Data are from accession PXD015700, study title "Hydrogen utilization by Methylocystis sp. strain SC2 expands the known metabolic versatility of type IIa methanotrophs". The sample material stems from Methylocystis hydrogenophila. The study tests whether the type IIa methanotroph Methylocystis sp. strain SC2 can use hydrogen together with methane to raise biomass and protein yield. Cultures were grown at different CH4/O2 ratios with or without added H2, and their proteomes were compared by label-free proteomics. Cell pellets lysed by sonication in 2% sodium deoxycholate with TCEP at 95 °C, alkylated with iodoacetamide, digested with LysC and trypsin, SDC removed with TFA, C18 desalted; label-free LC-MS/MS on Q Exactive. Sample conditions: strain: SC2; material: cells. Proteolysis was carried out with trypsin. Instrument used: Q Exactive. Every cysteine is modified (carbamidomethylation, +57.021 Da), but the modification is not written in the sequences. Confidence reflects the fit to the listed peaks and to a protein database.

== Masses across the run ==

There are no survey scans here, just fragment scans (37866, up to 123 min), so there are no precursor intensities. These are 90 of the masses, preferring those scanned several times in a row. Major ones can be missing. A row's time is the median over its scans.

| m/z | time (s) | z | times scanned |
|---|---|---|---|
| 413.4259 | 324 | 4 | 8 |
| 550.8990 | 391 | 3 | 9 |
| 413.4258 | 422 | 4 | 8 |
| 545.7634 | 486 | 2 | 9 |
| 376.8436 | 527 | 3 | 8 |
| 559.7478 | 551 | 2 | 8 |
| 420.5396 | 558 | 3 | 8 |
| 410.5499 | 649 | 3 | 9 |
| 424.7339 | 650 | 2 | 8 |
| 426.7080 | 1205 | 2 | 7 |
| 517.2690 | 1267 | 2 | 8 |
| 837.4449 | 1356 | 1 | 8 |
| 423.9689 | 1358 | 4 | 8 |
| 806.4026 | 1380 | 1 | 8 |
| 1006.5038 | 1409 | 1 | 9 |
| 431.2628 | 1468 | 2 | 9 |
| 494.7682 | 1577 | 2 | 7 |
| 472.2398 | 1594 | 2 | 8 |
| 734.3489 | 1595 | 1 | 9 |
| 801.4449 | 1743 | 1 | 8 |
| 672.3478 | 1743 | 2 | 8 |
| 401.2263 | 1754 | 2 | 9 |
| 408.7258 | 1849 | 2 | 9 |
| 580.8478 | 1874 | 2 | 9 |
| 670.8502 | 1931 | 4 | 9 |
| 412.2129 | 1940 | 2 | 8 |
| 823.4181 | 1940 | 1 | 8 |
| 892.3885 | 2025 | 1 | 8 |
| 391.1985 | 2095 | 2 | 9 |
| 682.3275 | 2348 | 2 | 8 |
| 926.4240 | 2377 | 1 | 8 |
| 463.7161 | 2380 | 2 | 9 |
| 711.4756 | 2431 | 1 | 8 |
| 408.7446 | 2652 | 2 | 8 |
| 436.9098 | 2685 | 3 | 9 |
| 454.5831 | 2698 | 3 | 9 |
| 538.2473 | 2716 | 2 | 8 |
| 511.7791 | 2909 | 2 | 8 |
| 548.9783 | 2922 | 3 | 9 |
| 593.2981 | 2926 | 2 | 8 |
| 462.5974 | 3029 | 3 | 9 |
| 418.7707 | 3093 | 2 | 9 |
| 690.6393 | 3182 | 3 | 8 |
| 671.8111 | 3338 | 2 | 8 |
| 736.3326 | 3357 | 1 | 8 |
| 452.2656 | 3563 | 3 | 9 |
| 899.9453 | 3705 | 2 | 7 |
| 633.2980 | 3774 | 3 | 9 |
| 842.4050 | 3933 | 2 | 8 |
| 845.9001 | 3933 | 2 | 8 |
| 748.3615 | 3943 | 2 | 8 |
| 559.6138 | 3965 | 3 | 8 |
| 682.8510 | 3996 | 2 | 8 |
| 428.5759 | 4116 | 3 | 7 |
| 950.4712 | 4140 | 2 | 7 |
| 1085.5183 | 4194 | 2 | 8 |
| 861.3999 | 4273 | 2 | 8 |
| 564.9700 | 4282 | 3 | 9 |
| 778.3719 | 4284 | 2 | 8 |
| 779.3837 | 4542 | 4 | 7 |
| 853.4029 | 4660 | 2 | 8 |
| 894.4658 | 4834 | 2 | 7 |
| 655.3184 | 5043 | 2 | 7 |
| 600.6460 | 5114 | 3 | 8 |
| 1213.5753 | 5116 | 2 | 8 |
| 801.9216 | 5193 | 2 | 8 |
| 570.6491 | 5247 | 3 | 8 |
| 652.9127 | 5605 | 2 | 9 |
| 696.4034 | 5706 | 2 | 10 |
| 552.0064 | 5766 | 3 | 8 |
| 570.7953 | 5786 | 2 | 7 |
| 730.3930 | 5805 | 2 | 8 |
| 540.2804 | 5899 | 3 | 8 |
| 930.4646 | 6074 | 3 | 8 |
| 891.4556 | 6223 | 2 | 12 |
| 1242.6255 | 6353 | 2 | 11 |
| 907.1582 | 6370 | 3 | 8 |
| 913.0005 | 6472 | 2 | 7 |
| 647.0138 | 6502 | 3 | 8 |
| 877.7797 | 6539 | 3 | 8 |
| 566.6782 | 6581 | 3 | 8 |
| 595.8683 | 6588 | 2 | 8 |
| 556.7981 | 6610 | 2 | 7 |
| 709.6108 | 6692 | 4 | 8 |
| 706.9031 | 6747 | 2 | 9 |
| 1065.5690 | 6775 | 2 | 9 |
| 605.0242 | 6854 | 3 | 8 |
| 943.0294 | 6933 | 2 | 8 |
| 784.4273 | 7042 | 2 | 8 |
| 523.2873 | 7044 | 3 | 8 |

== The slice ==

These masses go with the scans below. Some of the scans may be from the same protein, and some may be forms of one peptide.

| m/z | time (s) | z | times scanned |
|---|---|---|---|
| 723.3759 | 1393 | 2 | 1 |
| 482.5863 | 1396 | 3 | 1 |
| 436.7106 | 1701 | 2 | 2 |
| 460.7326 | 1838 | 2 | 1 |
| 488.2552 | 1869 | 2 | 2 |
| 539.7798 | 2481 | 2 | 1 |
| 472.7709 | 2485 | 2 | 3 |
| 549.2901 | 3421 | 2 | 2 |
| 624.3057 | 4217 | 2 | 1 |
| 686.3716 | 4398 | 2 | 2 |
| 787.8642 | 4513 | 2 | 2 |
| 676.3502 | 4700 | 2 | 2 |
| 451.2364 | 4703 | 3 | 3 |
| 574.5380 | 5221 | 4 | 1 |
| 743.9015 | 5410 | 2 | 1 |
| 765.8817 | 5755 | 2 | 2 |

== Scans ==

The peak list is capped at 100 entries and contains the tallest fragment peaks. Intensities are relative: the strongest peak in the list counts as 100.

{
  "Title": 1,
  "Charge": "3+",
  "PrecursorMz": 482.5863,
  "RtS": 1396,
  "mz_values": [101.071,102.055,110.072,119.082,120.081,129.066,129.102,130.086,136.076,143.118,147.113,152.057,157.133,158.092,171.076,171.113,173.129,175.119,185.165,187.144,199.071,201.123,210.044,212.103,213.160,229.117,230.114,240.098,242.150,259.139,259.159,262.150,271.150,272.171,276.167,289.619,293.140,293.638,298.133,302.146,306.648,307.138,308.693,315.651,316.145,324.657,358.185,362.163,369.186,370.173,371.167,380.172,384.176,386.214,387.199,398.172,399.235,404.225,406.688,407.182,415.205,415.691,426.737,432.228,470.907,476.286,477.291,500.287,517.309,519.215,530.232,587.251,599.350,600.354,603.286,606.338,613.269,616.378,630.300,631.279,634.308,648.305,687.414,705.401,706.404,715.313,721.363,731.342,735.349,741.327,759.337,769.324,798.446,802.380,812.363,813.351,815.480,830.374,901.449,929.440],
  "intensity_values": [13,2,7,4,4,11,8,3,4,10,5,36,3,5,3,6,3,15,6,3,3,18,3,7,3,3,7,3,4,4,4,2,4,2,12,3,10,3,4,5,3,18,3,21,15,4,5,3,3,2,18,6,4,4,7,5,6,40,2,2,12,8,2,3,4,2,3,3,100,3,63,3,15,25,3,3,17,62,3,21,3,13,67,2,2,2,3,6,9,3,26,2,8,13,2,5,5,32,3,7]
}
Peptide call: RNSGDTQAVLQTR
Posterior probability: 99%
From: TonB-dependent receptor (F7D13_11040, A0ABX6EM50, Methylocystis rosea)
What each peak is: 175.119 = y1; 276.167 = y2; 404.225 = y3; 517.309 = y4; 259.159 = y4^2+; 616.378 = y5; 308.693 = y5^2+; 687.414 = y6; 815.480 = y7; 271.150 = b2; 358.185 = b3; 415.205 = b4; 530.232 = b5; 631.279 = b6; 316.145 = b6^2+; 759.337 = b7; 380.172 = b7^2+; 830.374 = b8; 415.691 = b8^2+; 929.440 = b9; 158.092 = y1-NH3; 259.139 = y2-NH3; 386.214 = y3-H2O; 387.199 = y3-NH3; 500.287 = y4-NH3; 599.350 = y5-NH3; 798.446 = y7-NH3; 399.235 = y7-H2O^2+; 613.269 = b6-H2O; 307.138 = b6-H2O^2+; 741.327 = b7-H2O; 371.167 = b7-H2O^2+; 812.363 = b8-H2O; 813.351 = b8-NH3; 406.688 = b8-H2O^2+; 407.182 = b8-NH3^2+; 603.286 = a6; 731.342 = a7; 802.380 = a8; 901.449 = a9; 143.118 = AV-CO internal; 171.113 = AV internal; 185.165 = VL-CO internal; 212.103 = TQ-H2O internal; 213.160 = VL internal; 230.114 = TQ internal; 242.150 = LQ internal; 101.071 = imm(Q)

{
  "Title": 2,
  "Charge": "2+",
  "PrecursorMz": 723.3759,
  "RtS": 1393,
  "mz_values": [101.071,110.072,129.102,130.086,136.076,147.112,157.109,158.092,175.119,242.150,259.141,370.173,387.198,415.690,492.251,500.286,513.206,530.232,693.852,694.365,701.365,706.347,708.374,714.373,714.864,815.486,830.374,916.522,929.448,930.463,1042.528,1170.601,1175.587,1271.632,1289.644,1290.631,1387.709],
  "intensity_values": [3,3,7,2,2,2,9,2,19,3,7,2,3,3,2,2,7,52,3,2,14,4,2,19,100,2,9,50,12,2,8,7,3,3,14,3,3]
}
The same neutral mass as scan 1, in a different charge state and at about the same time. The peaks in common include scan 1's b5, b8, b8^2+, b9 and y1.
Peptide call: RNSGDTQAVLQTR
Posterior probability: 99%
From: TonB-dependent receptor (F7D13_11040, A0ABX6EM50, Methylocystis rosea)
What each peak is: 175.119 = y1; 916.522 = y8; 1289.644 = y12; 530.232 = b5; 830.374 = b8; 415.690 = b8^2+; 929.448 = b9; 1042.528 = b10; 1271.632 = b12; 157.109 = y1-H2O; 158.092 = y1-NH3; 259.141 = y2-NH3; 387.198 = y3-NH3; 500.286 = y4-NH3; 513.206 = b5-NH3; 714.373 = prec-H2O^2+; 714.864 = prec-NH3^2+; 242.150 = LQ internal; 101.071 = imm(Q)

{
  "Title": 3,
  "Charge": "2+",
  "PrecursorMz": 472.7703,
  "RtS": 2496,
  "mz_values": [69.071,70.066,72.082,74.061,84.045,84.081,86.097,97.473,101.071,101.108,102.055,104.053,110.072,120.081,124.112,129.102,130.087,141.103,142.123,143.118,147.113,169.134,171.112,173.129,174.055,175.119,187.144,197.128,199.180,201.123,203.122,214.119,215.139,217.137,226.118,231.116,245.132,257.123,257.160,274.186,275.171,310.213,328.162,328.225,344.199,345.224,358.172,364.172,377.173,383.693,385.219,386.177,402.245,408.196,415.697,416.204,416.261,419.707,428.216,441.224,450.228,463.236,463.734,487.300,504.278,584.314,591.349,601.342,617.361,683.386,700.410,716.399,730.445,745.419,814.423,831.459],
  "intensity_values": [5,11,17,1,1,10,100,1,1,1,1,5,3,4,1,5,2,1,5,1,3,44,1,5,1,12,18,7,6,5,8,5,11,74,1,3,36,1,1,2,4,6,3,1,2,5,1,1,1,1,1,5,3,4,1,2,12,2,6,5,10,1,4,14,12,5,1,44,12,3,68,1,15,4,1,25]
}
Peptide call: IMVNAAAVR
Posterior probability: 99%
From: TonB-dependent receptor (F7D13_11040, A0ABX6EM50, Methylocystis rosea)
What each peak is: 175.119 = y1; 274.186 = y2; 345.224 = y3; 416.261 = y4; 487.300 = y5; 601.342 = y6; 700.410 = y7; 245.132 = b2; 344.199 = b3; 257.160 = y2-NH3; 584.314 = y6-NH3; 683.386 = y7-NH3; 814.423 = y8-NH3; 217.137 = a2; 143.118 = AV-CO internal; 171.112 = AV internal; 203.122 = MV-CO internal; 214.119 = VN internal; 231.116 = MV internal; 257.123 = NAA internal; 328.162 = NAAA internal; 72.082 = imm(V); 86.097 = imm(L/I); 104.053 = imm(M)

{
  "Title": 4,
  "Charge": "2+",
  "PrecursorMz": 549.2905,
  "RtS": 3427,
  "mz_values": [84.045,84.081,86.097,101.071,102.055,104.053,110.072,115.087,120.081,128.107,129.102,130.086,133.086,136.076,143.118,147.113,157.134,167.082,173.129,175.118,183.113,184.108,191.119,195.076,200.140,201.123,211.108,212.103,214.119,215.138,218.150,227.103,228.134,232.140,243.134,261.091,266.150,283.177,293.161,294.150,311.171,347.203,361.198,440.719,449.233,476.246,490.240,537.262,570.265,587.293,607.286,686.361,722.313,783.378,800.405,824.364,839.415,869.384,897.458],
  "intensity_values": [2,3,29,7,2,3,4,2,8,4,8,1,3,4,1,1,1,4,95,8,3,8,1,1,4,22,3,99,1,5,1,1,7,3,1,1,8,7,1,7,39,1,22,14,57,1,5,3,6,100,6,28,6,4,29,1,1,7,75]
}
Peptide call: TVPNVPEWR
Posterior probability: 99%
From: TonB-dependent receptor (F7D13_11040, A0ABX6EM50, Methylocystis rosea)
What each peak is: 175.118 = y1; 361.198 = y2; 490.240 = y3; 587.293 = y4; 294.150 = y4^2+; 686.361 = y5; 800.405 = y6; 897.458 = y7; 449.233 = y7^2+; 201.123 = b2; 570.265 = y4-NH3; 783.378 = y6-NH3; 440.719 = y7-NH3^2+; 183.113 = b2-H2O; 173.129 = a2; 184.108 = PN-CO internal; 212.103 = PN internal; 214.119 = NV internal; 227.103 = PE internal; 311.171 = VPN internal; 537.262 = PNVPE internal; 84.045 = imm(E-H2O); 102.055 = imm(E)

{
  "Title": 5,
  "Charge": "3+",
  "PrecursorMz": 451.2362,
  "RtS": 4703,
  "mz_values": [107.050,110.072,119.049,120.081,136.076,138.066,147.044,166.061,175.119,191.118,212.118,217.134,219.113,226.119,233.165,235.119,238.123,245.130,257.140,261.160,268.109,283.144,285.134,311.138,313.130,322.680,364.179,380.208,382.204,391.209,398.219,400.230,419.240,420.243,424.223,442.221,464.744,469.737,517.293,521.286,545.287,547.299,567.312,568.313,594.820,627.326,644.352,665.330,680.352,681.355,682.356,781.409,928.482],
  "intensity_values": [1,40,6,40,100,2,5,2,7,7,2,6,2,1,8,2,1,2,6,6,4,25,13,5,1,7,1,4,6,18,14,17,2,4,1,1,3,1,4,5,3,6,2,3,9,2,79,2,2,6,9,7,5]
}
Peptide call: YFLFHPFPQR
Posterior probability: 99%
From: TonB-dependent receptor (F7D13_11040, A0ABX6EM50, Methylocystis rosea)
What each peak is: 175.119 = y1; 400.230 = y3; 547.299 = y4; 644.352 = y5; 322.680 = y5^2+; 781.409 = y6; 391.209 = y6^2+; 928.482 = y7; 464.744 = y7^2+; 521.286 = y8^2+; 594.820 = y9^2+; 311.138 = b2; 424.223 = b3; 627.326 = y5-NH3; 283.144 = a2; 217.134 = PF-CO internal; 226.119 = PQ internal; 233.165 = FL-CO internal; 235.119 = HP internal; 245.130 = PF internal; 257.140 = FH-CO internal; 261.160 = FL internal; 285.134 = FH internal; 398.219 = LFH internal; 545.287 = FLFH internal; 110.072 = imm(H); 120.081 = imm(F); 136.076 = imm(Y)

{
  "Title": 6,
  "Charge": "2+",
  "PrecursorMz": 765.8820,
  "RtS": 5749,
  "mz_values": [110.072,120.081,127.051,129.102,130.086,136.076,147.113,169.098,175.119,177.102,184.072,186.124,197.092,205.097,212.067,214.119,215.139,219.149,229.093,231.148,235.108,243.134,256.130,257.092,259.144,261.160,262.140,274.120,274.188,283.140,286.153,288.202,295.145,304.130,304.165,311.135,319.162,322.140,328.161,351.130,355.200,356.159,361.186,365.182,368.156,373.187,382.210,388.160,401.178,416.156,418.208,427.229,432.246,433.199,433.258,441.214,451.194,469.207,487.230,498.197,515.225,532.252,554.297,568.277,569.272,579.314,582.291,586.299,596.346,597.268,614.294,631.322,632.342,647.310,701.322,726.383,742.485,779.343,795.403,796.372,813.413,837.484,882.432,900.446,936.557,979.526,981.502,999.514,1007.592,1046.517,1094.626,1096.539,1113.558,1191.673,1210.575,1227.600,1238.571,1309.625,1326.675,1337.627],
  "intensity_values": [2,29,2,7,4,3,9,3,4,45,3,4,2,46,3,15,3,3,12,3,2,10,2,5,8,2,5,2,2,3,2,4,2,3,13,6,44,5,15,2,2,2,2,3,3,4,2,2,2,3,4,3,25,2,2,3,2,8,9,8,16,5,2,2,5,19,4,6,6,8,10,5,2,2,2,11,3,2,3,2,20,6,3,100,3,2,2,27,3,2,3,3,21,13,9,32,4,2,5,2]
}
Peptide call: GFVNNVSSFFIGDK
Posterior probability: 99%
From: TonB-dependent receptor (F7D13_11040, A0ABX6EM50, Methylocystis rosea)
What each peak is: 147.113 = y1; 262.140 = y2; 319.162 = y3; 432.246 = y4; 579.314 = y5; 726.383 = y6; 813.413 = y7; 900.446 = y8; 999.514 = y9; 1113.558 = y10; 1227.600 = y11; 1326.675 = y12; 205.097 = b2; 304.165 = b3; 418.208 = b4; 532.252 = b5; 631.322 = b6; 129.102 = y1-H2O; 130.086 = y1-NH3; 795.403 = y7-H2O; 882.432 = y8-H2O; 981.502 = y9-H2O; 1096.539 = y10-NH3; 1210.575 = y11-NH3; 286.153 = b3-H2O; 401.178 = b4-NH3; 515.225 = b5-NH3; 701.322 = b7-NH3; 177.102 = a2; 186.124 = VN-CO internal; 214.119 = VN internal; 229.093 = NN internal; 235.108 = SF internal; 261.160 = FI internal; 295.145 = FF internal; 304.130 = SSF-H2O internal; 322.140 = SSF internal; 328.161 = VNN internal; 361.186 = FVN internal; 427.229 = VNNV internal; 469.207 = SSFF internal; 120.081 = imm(F)

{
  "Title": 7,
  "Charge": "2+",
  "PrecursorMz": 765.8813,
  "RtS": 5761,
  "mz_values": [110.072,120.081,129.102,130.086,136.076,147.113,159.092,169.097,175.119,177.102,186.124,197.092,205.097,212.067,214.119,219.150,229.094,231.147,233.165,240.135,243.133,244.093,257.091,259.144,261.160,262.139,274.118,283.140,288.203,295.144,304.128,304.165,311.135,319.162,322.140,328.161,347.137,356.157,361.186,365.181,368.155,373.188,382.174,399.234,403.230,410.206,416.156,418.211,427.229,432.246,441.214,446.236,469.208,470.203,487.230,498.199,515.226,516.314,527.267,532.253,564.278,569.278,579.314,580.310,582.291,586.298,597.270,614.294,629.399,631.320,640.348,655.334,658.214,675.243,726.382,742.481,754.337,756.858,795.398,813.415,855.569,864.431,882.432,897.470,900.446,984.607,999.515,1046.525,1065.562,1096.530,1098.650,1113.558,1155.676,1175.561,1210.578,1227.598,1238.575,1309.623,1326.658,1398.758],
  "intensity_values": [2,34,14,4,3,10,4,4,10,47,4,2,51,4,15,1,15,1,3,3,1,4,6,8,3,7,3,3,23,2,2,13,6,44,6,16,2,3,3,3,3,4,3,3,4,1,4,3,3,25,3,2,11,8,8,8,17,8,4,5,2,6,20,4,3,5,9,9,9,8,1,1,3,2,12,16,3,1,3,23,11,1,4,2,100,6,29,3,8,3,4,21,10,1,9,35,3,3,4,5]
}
The same precursor as scan 6 and at about the same time. The peaks in common include scan 6's y5, y6, y7, y8, y9, y10, y11 and y12.
Peptide call: GFVNNVSSFFIGDK
Posterior probability: 99%
From: TonB-dependent receptor (F7D13_11040, A0ABX6EM50, Methylocystis rosea)
What each peak is: 147.113 = y1; 262.139 = y2; 319.162 = y3; 432.246 = y4; 579.314 = y5; 726.382 = y6; 813.415 = y7; 900.446 = y8; 999.515 = y9; 1113.558 = y10; 1227.598 = y11; 1326.658 = y12; 205.097 = b2; 304.165 = b3; 418.211 = b4; 532.253 = b5; 631.320 = b6; 129.102 = y1-H2O; 130.086 = y1-NH3; 795.398 = y7-H2O; 882.432 = y8-H2O; 1096.530 = y10-NH3; 1210.578 = y11-NH3; 515.226 = b5-NH3; 177.102 = a2; 186.124 = VN-CO internal; 214.119 = VN internal; 229.094 = NN internal; 233.165 = FI-CO internal; 261.160 = FI internal; 295.144 = FF internal; 304.128 = SSF-H2O internal; 322.140 = SSF internal; 328.161 = VNN internal; 361.186 = FVN internal; 382.174 = SFF internal; 427.229 = VNNV internal; 469.208 = SSFF internal; 120.081 = imm(F)

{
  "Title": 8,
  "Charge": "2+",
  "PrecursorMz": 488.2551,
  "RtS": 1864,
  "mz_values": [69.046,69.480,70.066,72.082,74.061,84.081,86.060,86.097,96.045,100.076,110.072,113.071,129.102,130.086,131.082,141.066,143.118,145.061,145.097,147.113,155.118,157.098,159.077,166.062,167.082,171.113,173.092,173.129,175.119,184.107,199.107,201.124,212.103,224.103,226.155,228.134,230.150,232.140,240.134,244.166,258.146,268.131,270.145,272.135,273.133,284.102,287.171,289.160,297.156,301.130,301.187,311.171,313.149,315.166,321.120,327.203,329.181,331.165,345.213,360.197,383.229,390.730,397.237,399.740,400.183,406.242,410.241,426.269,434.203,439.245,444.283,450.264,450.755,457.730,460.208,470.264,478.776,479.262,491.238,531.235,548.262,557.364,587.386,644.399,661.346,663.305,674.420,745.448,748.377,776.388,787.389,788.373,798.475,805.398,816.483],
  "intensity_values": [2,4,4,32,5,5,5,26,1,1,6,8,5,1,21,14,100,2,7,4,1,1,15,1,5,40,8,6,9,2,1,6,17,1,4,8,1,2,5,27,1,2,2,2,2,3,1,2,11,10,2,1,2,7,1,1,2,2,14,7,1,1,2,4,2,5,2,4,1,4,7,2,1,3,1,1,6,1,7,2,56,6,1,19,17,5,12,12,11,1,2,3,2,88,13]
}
Peptide call: AVGSIGMANR
Posterior probability: 99%
From: TonB-dependent receptor (F7D13_11040, A0ABX6EM50, Methylocystis rosea)
What each peak is: 175.119 = y1; 289.160 = y2; 360.197 = y3; 491.238 = y4; 548.262 = y5; 661.346 = y6; 748.377 = y7; 805.398 = y8; 171.113 = b2; 228.134 = b3; 315.166 = b4; 272.135 = y2-NH3; 531.235 = y5-NH3; 787.389 = y8-H2O; 788.373 = y8-NH3; 297.156 = b4-H2O; 410.241 = b5-H2O; 143.118 = a2; 287.171 = a4; 129.102 = VG-CO internal; 145.061 = GS internal; 157.098 = VG internal; 173.129 = SI-CO internal; 201.124 = SI internal; 240.134 = GSI-H2O internal; 258.146 = GSI internal; 72.082 = imm(V); 86.097 = imm(L/I)

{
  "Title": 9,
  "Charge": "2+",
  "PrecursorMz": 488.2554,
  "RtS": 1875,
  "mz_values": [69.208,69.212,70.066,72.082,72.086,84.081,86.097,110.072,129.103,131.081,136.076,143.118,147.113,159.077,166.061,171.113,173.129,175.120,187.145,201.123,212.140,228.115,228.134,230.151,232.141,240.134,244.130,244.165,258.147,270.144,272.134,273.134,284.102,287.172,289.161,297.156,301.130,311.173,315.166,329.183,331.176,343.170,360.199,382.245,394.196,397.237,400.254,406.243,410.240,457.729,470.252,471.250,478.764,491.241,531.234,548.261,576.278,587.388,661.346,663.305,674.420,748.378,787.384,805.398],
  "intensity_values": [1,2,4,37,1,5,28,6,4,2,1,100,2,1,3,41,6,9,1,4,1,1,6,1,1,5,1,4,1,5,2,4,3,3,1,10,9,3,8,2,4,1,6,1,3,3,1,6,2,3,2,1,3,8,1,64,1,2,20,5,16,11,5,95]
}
The same precursor as scan 8 and at about the same time. Recurring here: scan 8's y1, y2, y3, y4, y5, y6, y7 and y8.
Peptide call: AVGSIGMANR
Posterior probability: 99%
From: TonB-dependent receptor (F7D13_11040, A0ABX6EM50, Methylocystis rosea)
What each peak is: 175.120 = y1; 289.161 = y2; 360.199 = y3; 491.241 = y4; 548.261 = y5; 661.346 = y6; 331.176 = y6^2+; 748.378 = y7; 805.398 = y8; 171.113 = b2; 228.134 = b3; 315.166 = b4; 272.134 = y2-NH3; 343.170 = y3-NH3; 531.234 = y5-NH3; 787.384 = y8-H2O; 394.196 = y8-H2O^2+; 297.156 = b4-H2O; 410.240 = b5-H2O; 143.118 = a2; 287.172 = a4; 173.129 = SI-CO internal; 201.123 = SI internal; 240.134 = GSI-H2O internal; 244.130 = VGS internal; 258.147 = GSI internal; 72.082 = imm(V); 86.097 = imm(L/I)

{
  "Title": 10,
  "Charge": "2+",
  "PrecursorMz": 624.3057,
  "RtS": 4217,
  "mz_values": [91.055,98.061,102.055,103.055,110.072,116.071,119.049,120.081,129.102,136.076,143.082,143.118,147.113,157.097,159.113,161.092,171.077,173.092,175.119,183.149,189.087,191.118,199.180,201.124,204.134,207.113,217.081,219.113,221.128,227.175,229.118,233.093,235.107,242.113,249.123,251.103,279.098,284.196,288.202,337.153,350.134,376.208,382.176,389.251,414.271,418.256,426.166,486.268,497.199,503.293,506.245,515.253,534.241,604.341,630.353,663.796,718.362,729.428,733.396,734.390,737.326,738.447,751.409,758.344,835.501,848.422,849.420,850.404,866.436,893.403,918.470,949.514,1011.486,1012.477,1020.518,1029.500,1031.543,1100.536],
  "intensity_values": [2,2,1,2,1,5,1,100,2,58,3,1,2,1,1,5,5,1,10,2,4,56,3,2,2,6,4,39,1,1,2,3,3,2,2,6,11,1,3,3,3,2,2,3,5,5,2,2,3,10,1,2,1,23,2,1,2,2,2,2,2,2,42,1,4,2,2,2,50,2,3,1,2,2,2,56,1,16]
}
Peptide call: FAYDFTNTIR
Posterior probability: 99%
From: TonB-dependent receptor (F7D13_11040, A0ABX6EM50, Methylocystis rosea)
What each peak is: 175.119 = y1; 288.202 = y2; 389.251 = y3; 503.293 = y4; 604.341 = y5; 751.409 = y6; 376.208 = y6^2+; 866.436 = y7; 1029.500 = y8; 515.253 = y8^2+; 1100.536 = y9; 219.113 = b2; 382.176 = b3; 497.199 = b4; 486.268 = y4-NH3; 733.396 = y6-H2O; 734.390 = y6-NH3; 848.422 = y7-H2O; 1011.486 = y8-H2O; 1012.477 = y8-NH3; 506.245 = y8-H2O^2+; 191.118 = a2; 207.113 = AY-CO internal; 221.128 = FT-CO internal; 235.107 = AY internal; 249.123 = FT internal; 251.103 = YD-CO internal; 279.098 = YD internal; 350.134 = AYD internal; 426.166 = YDF internal; 120.081 = imm(F); 136.076 = imm(Y)

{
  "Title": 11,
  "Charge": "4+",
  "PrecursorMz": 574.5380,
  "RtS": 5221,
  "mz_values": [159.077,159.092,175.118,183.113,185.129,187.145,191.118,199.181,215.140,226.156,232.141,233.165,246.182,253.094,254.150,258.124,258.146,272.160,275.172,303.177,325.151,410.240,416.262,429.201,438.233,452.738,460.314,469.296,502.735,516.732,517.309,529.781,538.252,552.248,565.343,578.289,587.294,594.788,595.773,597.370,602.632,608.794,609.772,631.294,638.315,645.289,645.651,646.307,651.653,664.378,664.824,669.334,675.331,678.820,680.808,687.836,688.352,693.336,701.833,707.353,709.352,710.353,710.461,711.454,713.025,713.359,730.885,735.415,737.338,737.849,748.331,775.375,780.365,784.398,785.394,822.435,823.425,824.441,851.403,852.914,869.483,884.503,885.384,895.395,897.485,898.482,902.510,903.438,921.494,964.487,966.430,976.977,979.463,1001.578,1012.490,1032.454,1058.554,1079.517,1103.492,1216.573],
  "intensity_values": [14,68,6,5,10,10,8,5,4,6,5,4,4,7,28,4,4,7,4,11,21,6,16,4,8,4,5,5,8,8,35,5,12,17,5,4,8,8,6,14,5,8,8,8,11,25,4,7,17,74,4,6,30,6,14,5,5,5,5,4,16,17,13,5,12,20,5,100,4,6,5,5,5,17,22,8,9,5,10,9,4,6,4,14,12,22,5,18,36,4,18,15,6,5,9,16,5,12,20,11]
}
Peptide call: unknown

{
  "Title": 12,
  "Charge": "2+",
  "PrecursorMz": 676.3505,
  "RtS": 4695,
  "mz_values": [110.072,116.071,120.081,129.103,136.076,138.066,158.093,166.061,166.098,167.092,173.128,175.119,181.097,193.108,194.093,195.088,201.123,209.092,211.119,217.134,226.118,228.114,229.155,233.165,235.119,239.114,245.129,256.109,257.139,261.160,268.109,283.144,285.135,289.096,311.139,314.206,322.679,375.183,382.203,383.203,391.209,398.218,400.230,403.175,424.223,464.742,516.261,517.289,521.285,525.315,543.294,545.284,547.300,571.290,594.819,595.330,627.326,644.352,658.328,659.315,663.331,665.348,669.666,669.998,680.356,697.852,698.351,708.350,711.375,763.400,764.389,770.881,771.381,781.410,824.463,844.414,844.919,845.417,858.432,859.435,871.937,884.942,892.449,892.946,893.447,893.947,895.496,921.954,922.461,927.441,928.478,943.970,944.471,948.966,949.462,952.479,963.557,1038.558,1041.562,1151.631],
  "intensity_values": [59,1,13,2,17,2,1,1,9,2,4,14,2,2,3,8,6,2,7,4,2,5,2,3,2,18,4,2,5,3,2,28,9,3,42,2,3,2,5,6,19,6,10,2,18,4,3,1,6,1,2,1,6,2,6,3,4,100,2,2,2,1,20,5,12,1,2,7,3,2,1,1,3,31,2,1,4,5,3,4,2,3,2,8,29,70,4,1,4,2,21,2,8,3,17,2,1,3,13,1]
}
The same neutral mass as scan 5, in a different charge state and at about the same time. Shared peaks include that scan's y5, y5^2+, y6, y6^2+, y7, y7^2+, y8^2+ and y9^2+.
Peptide call: YFLFHPFPQR
Posterior probability: 99%
From: TonB-dependent receptor (F7D13_11040, A0ABX6EM50, Methylocystis rosea)
What each peak is: 175.119 = y1; 400.230 = y3; 547.300 = y4; 644.352 = y5; 322.679 = y5^2+; 781.410 = y6; 391.209 = y6^2+; 928.478 = y7; 464.742 = y7^2+; 1041.562 = y8; 521.285 = y8^2+; 594.819 = y9^2+; 311.139 = b2; 424.223 = b3; 571.290 = b4; 708.350 = b5; 952.479 = b7; 158.093 = y1-NH3; 383.203 = y3-NH3; 627.326 = y5-NH3; 764.389 = y6-NH3; 516.261 = b8-H2O^2+; 283.144 = a2; 543.294 = a4; 680.356 = a5; 217.134 = PF-CO internal; 226.118 = PQ internal; 233.165 = FL-CO internal; 235.119 = HP internal; 245.129 = PF internal; 257.139 = FH-CO internal; 261.160 = FL internal; 285.135 = FH internal; 398.218 = LFH internal; 545.284 = FLFH internal; 110.072 = imm(H); 120.081 = imm(F); 136.076 = imm(Y)

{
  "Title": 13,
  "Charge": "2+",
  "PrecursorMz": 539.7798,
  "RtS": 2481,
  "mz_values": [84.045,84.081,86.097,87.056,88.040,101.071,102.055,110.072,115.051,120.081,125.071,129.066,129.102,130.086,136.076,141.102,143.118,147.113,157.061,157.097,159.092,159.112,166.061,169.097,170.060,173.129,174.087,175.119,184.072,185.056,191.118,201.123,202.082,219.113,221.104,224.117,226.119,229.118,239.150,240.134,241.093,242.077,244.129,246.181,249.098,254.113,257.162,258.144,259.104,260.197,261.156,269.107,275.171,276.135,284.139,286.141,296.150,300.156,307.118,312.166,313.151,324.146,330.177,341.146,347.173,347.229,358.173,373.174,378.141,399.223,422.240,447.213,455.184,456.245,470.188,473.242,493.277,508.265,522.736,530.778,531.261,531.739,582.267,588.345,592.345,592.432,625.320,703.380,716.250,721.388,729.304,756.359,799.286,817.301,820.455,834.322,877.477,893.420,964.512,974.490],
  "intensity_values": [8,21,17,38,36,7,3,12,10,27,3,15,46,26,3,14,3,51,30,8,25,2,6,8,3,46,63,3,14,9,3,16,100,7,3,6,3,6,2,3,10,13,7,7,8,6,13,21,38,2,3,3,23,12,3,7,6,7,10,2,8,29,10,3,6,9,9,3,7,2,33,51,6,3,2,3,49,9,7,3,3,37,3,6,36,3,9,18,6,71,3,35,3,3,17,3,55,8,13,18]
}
Peptide call: NSGVEVAFQK
Posterior probability: 99%
From: TonB-dependent receptor (F7D13_11040, A0ABX6EM50, Methylocystis rosea)
What each peak is: 147.113 = y1; 275.171 = y2; 422.240 = y3; 493.277 = y4; 592.345 = y5; 721.388 = y6; 820.455 = y7; 877.477 = y8; 964.512 = y9; 202.082 = b2; 259.104 = b3; 358.173 = b4; 129.102 = y1-H2O; 130.086 = y1-NH3; 257.162 = y2-H2O; 258.144 = y2-NH3; 703.380 = y6-H2O; 184.072 = b2-H2O; 185.056 = b2-NH3; 241.093 = b3-H2O; 242.077 = b3-NH3; 341.146 = b4-NH3; 470.188 = b5-NH3; 87.056 = a1; 174.087 = a2; 330.177 = a4; 530.778 = prec-H2O^2+; 157.097 = GV internal; 191.118 = AF-CO internal; 201.123 = VE-CO internal; 219.113 = AF internal; 226.119 = SGV-H2O internal; 229.118 = VE internal; 244.129 = SGV internal; 276.135 = FQ internal; 286.141 = GVE internal; 300.156 = EVA internal; 347.173 = AFQ internal; 373.174 = SGVE internal; 399.223 = VEVA internal; 84.045 = imm(E-H2O); 84.081 = imm(K-NH3); 101.071 = imm(Q); 102.055 = imm(E); 120.081 = imm(F)
Looks chimeric with: WHMYDTVK, charge 2, m/z 540.25; its peaks: 246.181 = y2; 324.146 = b2; 347.229 = y3; 455.184 = b3; 625.320 = y5; 756.359 = y6; 834.322 = b6; 893.420 = y7

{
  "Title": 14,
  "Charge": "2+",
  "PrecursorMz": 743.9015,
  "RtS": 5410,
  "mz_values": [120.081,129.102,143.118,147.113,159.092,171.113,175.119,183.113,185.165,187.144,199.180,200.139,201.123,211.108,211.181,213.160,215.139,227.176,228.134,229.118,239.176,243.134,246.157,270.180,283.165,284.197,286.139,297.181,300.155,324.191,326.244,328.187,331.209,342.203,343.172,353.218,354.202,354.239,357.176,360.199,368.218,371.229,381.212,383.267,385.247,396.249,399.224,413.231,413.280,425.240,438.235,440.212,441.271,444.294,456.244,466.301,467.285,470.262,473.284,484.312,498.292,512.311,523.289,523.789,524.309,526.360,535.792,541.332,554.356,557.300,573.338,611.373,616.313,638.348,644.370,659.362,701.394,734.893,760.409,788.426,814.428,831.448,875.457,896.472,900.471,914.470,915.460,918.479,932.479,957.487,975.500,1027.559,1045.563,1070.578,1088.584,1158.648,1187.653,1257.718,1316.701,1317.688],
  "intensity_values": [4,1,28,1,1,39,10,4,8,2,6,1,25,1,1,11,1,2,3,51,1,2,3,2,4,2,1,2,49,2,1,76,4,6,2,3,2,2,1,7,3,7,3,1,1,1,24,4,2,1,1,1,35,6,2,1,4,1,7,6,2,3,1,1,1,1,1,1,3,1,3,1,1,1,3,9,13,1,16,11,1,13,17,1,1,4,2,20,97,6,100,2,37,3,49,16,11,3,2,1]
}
Peptide call: GLEVLGSATWLNAR
Posterior probability: 99%
From: TonB-dependent receptor (F7D13_11040, A0ABX6EM50, Methylocystis rosea)
What each peak is: 175.119 = y1; 246.157 = y2; 360.199 = y3; 473.284 = y4; 659.362 = y5; 760.409 = y6; 831.448 = y7; 918.479 = y8; 975.500 = y9; 1088.584 = y10; 1187.653 = y11; 1316.701 = y12; 171.113 = b2; 300.155 = b3; 399.224 = b4; 512.311 = b5; 343.172 = y3-NH3; 814.428 = y7-NH3; 900.471 = y8-H2O; 957.487 = y9-H2O; 1070.578 = y10-H2O; 535.792 = y10-H2O^2+; 381.212 = b4-H2O; 638.348 = b7-H2O; 143.118 = a2; 371.229 = a4; 484.312 = a5; 734.893 = prec-H2O^2+; 185.165 = VL-CO internal; 200.139 = LN-CO internal; 213.160 = VL internal; 215.139 = LE-CO internal; 228.134 = LN internal; 243.134 = LE internal; 270.180 = VLG internal; 324.191 = LEV-H2O internal; 342.203 = LEV internal; 159.092 = imm(W)
Looks chimeric with: DIVLIGSSGAELGVR, charge 2, m/z 743.42; its peaks: 229.118 = b2; 328.187 = b3; 331.209 = y3; 441.271 = b4; 444.294 = y4; 554.356 = b5; 573.338 = y5; 611.373 = b6; 644.370 = y6; 701.394 = y7; 788.426 = y8; 875.457 = y9; 932.479 = y10; 1045.563 = y11; 1158.648 = y12; 1257.718 = y13

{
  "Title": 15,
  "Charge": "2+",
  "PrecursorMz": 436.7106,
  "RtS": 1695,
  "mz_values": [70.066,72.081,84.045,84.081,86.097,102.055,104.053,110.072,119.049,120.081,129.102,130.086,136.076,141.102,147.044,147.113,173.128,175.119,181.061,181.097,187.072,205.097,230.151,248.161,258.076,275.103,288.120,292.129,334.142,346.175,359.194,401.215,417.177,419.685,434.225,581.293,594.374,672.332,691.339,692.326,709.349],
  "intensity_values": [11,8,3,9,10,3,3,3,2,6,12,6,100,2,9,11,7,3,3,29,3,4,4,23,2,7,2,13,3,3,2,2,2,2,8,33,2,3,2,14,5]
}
Peptide call: YQFGETK
Posterior probability: 99%
From: TonB-dependent receptor (F7D13_11040, A0ABX6EM50, Methylocystis rosea)
What each peak is: 147.113 = y1; 248.161 = y2; 434.225 = y4; 581.293 = y5; 709.349 = y6; 292.129 = b2; 129.102 = y1-H2O; 130.086 = y1-NH3; 230.151 = y2-H2O; 359.194 = y3-H2O; 691.339 = y6-H2O; 692.326 = y6-NH3; 346.175 = y6-H2O^2+; 275.103 = b2-NH3; 187.072 = GE internal; 205.097 = FG internal; 288.120 = GET internal; 334.142 = FGE internal; 84.045 = imm(E-H2O); 84.081 = imm(K-NH3); 102.055 = imm(E); 120.081 = imm(F); 136.076 = imm(Y)

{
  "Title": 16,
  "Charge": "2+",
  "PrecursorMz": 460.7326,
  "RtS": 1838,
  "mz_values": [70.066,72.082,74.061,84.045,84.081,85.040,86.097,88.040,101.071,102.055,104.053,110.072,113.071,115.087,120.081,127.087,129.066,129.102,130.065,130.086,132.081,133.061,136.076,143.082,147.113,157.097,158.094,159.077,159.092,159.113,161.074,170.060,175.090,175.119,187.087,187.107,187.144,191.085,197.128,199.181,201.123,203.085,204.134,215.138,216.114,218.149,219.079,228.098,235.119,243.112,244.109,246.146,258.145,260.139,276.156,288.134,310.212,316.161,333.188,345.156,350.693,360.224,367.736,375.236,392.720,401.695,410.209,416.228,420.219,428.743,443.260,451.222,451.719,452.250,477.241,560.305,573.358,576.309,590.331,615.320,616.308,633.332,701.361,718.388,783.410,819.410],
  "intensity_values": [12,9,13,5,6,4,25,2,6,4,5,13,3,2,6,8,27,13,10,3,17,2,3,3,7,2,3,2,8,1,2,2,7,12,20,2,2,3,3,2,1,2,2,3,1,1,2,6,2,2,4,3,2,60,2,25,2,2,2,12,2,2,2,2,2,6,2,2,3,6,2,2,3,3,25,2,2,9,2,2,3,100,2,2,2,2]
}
Peptide call: TWGVGSSAR
Posterior probability: 99%
From: TonB-dependent receptor (F7D13_11040, A0ABX6EM50, Methylocystis rosea)
What each peak is: 175.119 = y1; 333.188 = y3; 420.219 = y4; 477.241 = y5; 576.309 = y6; 633.332 = y7; 819.410 = y8; 410.209 = y8^2+; 288.134 = b2; 345.156 = b3; 158.094 = y1-NH3; 316.161 = y3-NH3; 615.320 = y7-H2O; 616.308 = y7-NH3; 401.695 = y8-NH3^2+; 74.061 = a1; 260.139 = a2; 129.102 = GV-CO internal; 157.097 = GV internal; 159.077 = SA internal; 216.114 = WG-CO internal; 244.109 = WG internal; 72.082 = imm(V); 159.092 = imm(W)

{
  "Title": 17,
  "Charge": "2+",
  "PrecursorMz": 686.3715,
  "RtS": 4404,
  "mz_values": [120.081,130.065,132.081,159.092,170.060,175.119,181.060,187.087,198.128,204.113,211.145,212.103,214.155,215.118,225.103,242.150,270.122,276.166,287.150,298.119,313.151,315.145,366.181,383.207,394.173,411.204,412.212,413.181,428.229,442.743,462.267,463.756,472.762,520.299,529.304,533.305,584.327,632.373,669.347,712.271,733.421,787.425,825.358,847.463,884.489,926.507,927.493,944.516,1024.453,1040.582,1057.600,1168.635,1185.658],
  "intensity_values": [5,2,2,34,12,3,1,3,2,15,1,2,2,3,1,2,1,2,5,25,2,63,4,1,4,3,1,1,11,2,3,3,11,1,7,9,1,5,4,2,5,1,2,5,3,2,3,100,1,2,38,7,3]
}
Peptide call: WQLPNTVASVTR
Posterior probability: 99%
From: TonB-dependent receptor (F7D13_11040, A0ABX6EM50, Methylocystis rosea)
What each peak is: 175.119 = y1; 276.166 = y2; 462.267 = y4; 533.305 = y5; 632.373 = y6; 733.421 = y7; 847.463 = y8; 944.516 = y9; 472.762 = y9^2+; 1057.600 = y10; 529.304 = y10^2+; 1185.658 = y11; 315.145 = b2; 428.229 = b3; 926.507 = y9-H2O; 927.493 = y9-NH3; 463.756 = y9-H2O^2+; 1040.582 = y10-NH3; 520.299 = y10-H2O^2+; 1168.635 = y11-NH3; 584.327 = y11-H2O^2+; 298.119 = b2-NH3; 411.204 = b3-NH3; 287.150 = a2; 211.145 = LP internal; 212.103 = PN internal; 214.155 = QL-CO internal; 242.150 = QL internal; 313.151 = PNT internal; 159.092 = imm(W)

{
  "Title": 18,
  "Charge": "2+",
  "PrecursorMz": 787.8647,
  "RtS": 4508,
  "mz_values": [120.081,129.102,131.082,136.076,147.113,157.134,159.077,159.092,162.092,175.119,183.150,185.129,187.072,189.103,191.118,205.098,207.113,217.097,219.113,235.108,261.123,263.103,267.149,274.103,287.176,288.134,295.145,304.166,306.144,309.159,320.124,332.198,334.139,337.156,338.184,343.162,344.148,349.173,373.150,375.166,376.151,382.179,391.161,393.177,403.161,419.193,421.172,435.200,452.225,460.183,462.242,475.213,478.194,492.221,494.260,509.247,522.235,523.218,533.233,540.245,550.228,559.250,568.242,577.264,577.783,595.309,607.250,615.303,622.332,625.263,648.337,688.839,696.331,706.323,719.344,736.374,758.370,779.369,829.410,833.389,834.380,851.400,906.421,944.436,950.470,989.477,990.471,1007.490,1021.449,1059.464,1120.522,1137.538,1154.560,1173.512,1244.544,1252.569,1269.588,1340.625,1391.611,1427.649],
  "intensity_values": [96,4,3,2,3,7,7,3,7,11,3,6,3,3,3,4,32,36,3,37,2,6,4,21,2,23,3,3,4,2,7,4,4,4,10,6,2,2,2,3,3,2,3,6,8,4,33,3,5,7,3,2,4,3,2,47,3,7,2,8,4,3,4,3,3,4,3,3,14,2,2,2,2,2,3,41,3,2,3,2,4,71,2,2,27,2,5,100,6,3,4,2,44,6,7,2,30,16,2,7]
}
Peptide call: FSADFGVDNIGNYR
Posterior probability: 99%
From: TonB-dependent receptor (F7D13_11040, A0ABX6EM50, Methylocystis rosea)
What each peak is: 175.119 = y1; 338.184 = y2; 452.225 = y3; 509.247 = y4; 622.332 = y5; 736.374 = y6; 851.400 = y7; 950.470 = y8; 1007.490 = y9; 1154.560 = y10; 577.783 = y10^2+; 1269.588 = y11; 1340.625 = y12; 1427.649 = y13; 235.108 = b2; 306.144 = b3; 421.172 = b4; 568.242 = b5; 625.263 = b6; 435.200 = y3-NH3; 492.221 = y4-NH3; 719.344 = y6-NH3; 833.389 = y7-H2O; 834.380 = y7-NH3; 989.477 = y9-H2O; 990.471 = y9-NH3; 1137.538 = y10-NH3; 1252.569 = y11-NH3; 217.097 = b2-H2O; 288.134 = b3-H2O; 403.161 = b4-H2O; 550.228 = b5-H2O; 607.250 = b6-H2O; 706.323 = b7-H2O; 207.113 = a2; 393.177 = a4; 540.245 = a5; 131.082 = SA-CO internal; 159.077 = SA internal; 187.072 = AD internal; 205.098 = FG internal; 263.103 = DF internal; 274.103 = SAD internal; 304.166 = FGV internal; 320.124 = DFG internal; 334.139 = ADF internal; 343.162 = DNI internal; 391.161 = ADFG internal; 419.193 = DFGV internal; 120.081 = imm(F); 136.076 = imm(Y)

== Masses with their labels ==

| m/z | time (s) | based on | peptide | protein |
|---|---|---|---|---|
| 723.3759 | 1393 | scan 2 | RNSGDTQAVLQTR | TonB-dependent receptor (A0ABX6EM50) |
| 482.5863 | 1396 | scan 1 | RNSGDTQAVLQTR | TonB-dependent receptor (A0ABX6EM50) |
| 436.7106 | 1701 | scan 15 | YQFGETK | TonB-dependent receptor (A0ABX6EM50) |
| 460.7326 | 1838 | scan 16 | TWGVGSSAR | TonB-dependent receptor (A0ABX6EM50) |
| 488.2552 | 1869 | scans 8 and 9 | AVGSIGMANR | TonB-dependent receptor (A0ABX6EM50) |
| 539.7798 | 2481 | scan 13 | NSGVEVAFQK | TonB-dependent receptor (A0ABX6EM50) |
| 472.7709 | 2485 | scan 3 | IMVNAAAVR | TonB-dependent receptor (A0ABX6EM50) |
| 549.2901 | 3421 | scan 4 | TVPNVPEWR | TonB-dependent receptor (A0ABX6EM50) |
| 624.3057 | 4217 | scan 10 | FAYDFTNTIR | TonB-dependent receptor (A0ABX6EM50) |
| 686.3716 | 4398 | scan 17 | WQLPNTVASVTR | TonB-dependent receptor (A0ABX6EM50) |
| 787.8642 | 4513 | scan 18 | FSADFGVDNIGNYR | TonB-dependent receptor (A0ABX6EM50) |
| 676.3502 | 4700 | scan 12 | YFLFHPFPQR | TonB-dependent receptor (A0ABX6EM50) |
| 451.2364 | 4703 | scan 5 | YFLFHPFPQR | TonB-dependent receptor (A0ABX6EM50) |
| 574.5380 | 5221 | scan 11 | no label | - |
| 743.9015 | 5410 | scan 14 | GLEVLGSATWLNAR | TonB-dependent receptor (A0ABX6EM50) |
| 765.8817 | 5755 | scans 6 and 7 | GFVNNVSSFFIGDK | TonB-dependent receptor (A0ABX6EM50) |

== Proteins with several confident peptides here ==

- Scans 1, 2, 3, 4, 5, 6, 7, 8, 9, 10, 12, 13, 14, 15, 16, 17 and 18: 13 peptides of TonB-dependent receptor (F7D13_11040, A0ABX6EM50, Methylocystis rosea). These scans cover residues 91-102, 129-150, 237-250, 314-323, 380-388, 582-591, 678-687, 694-707, 733-741, 801-824 and 832-838 of its 866 residues.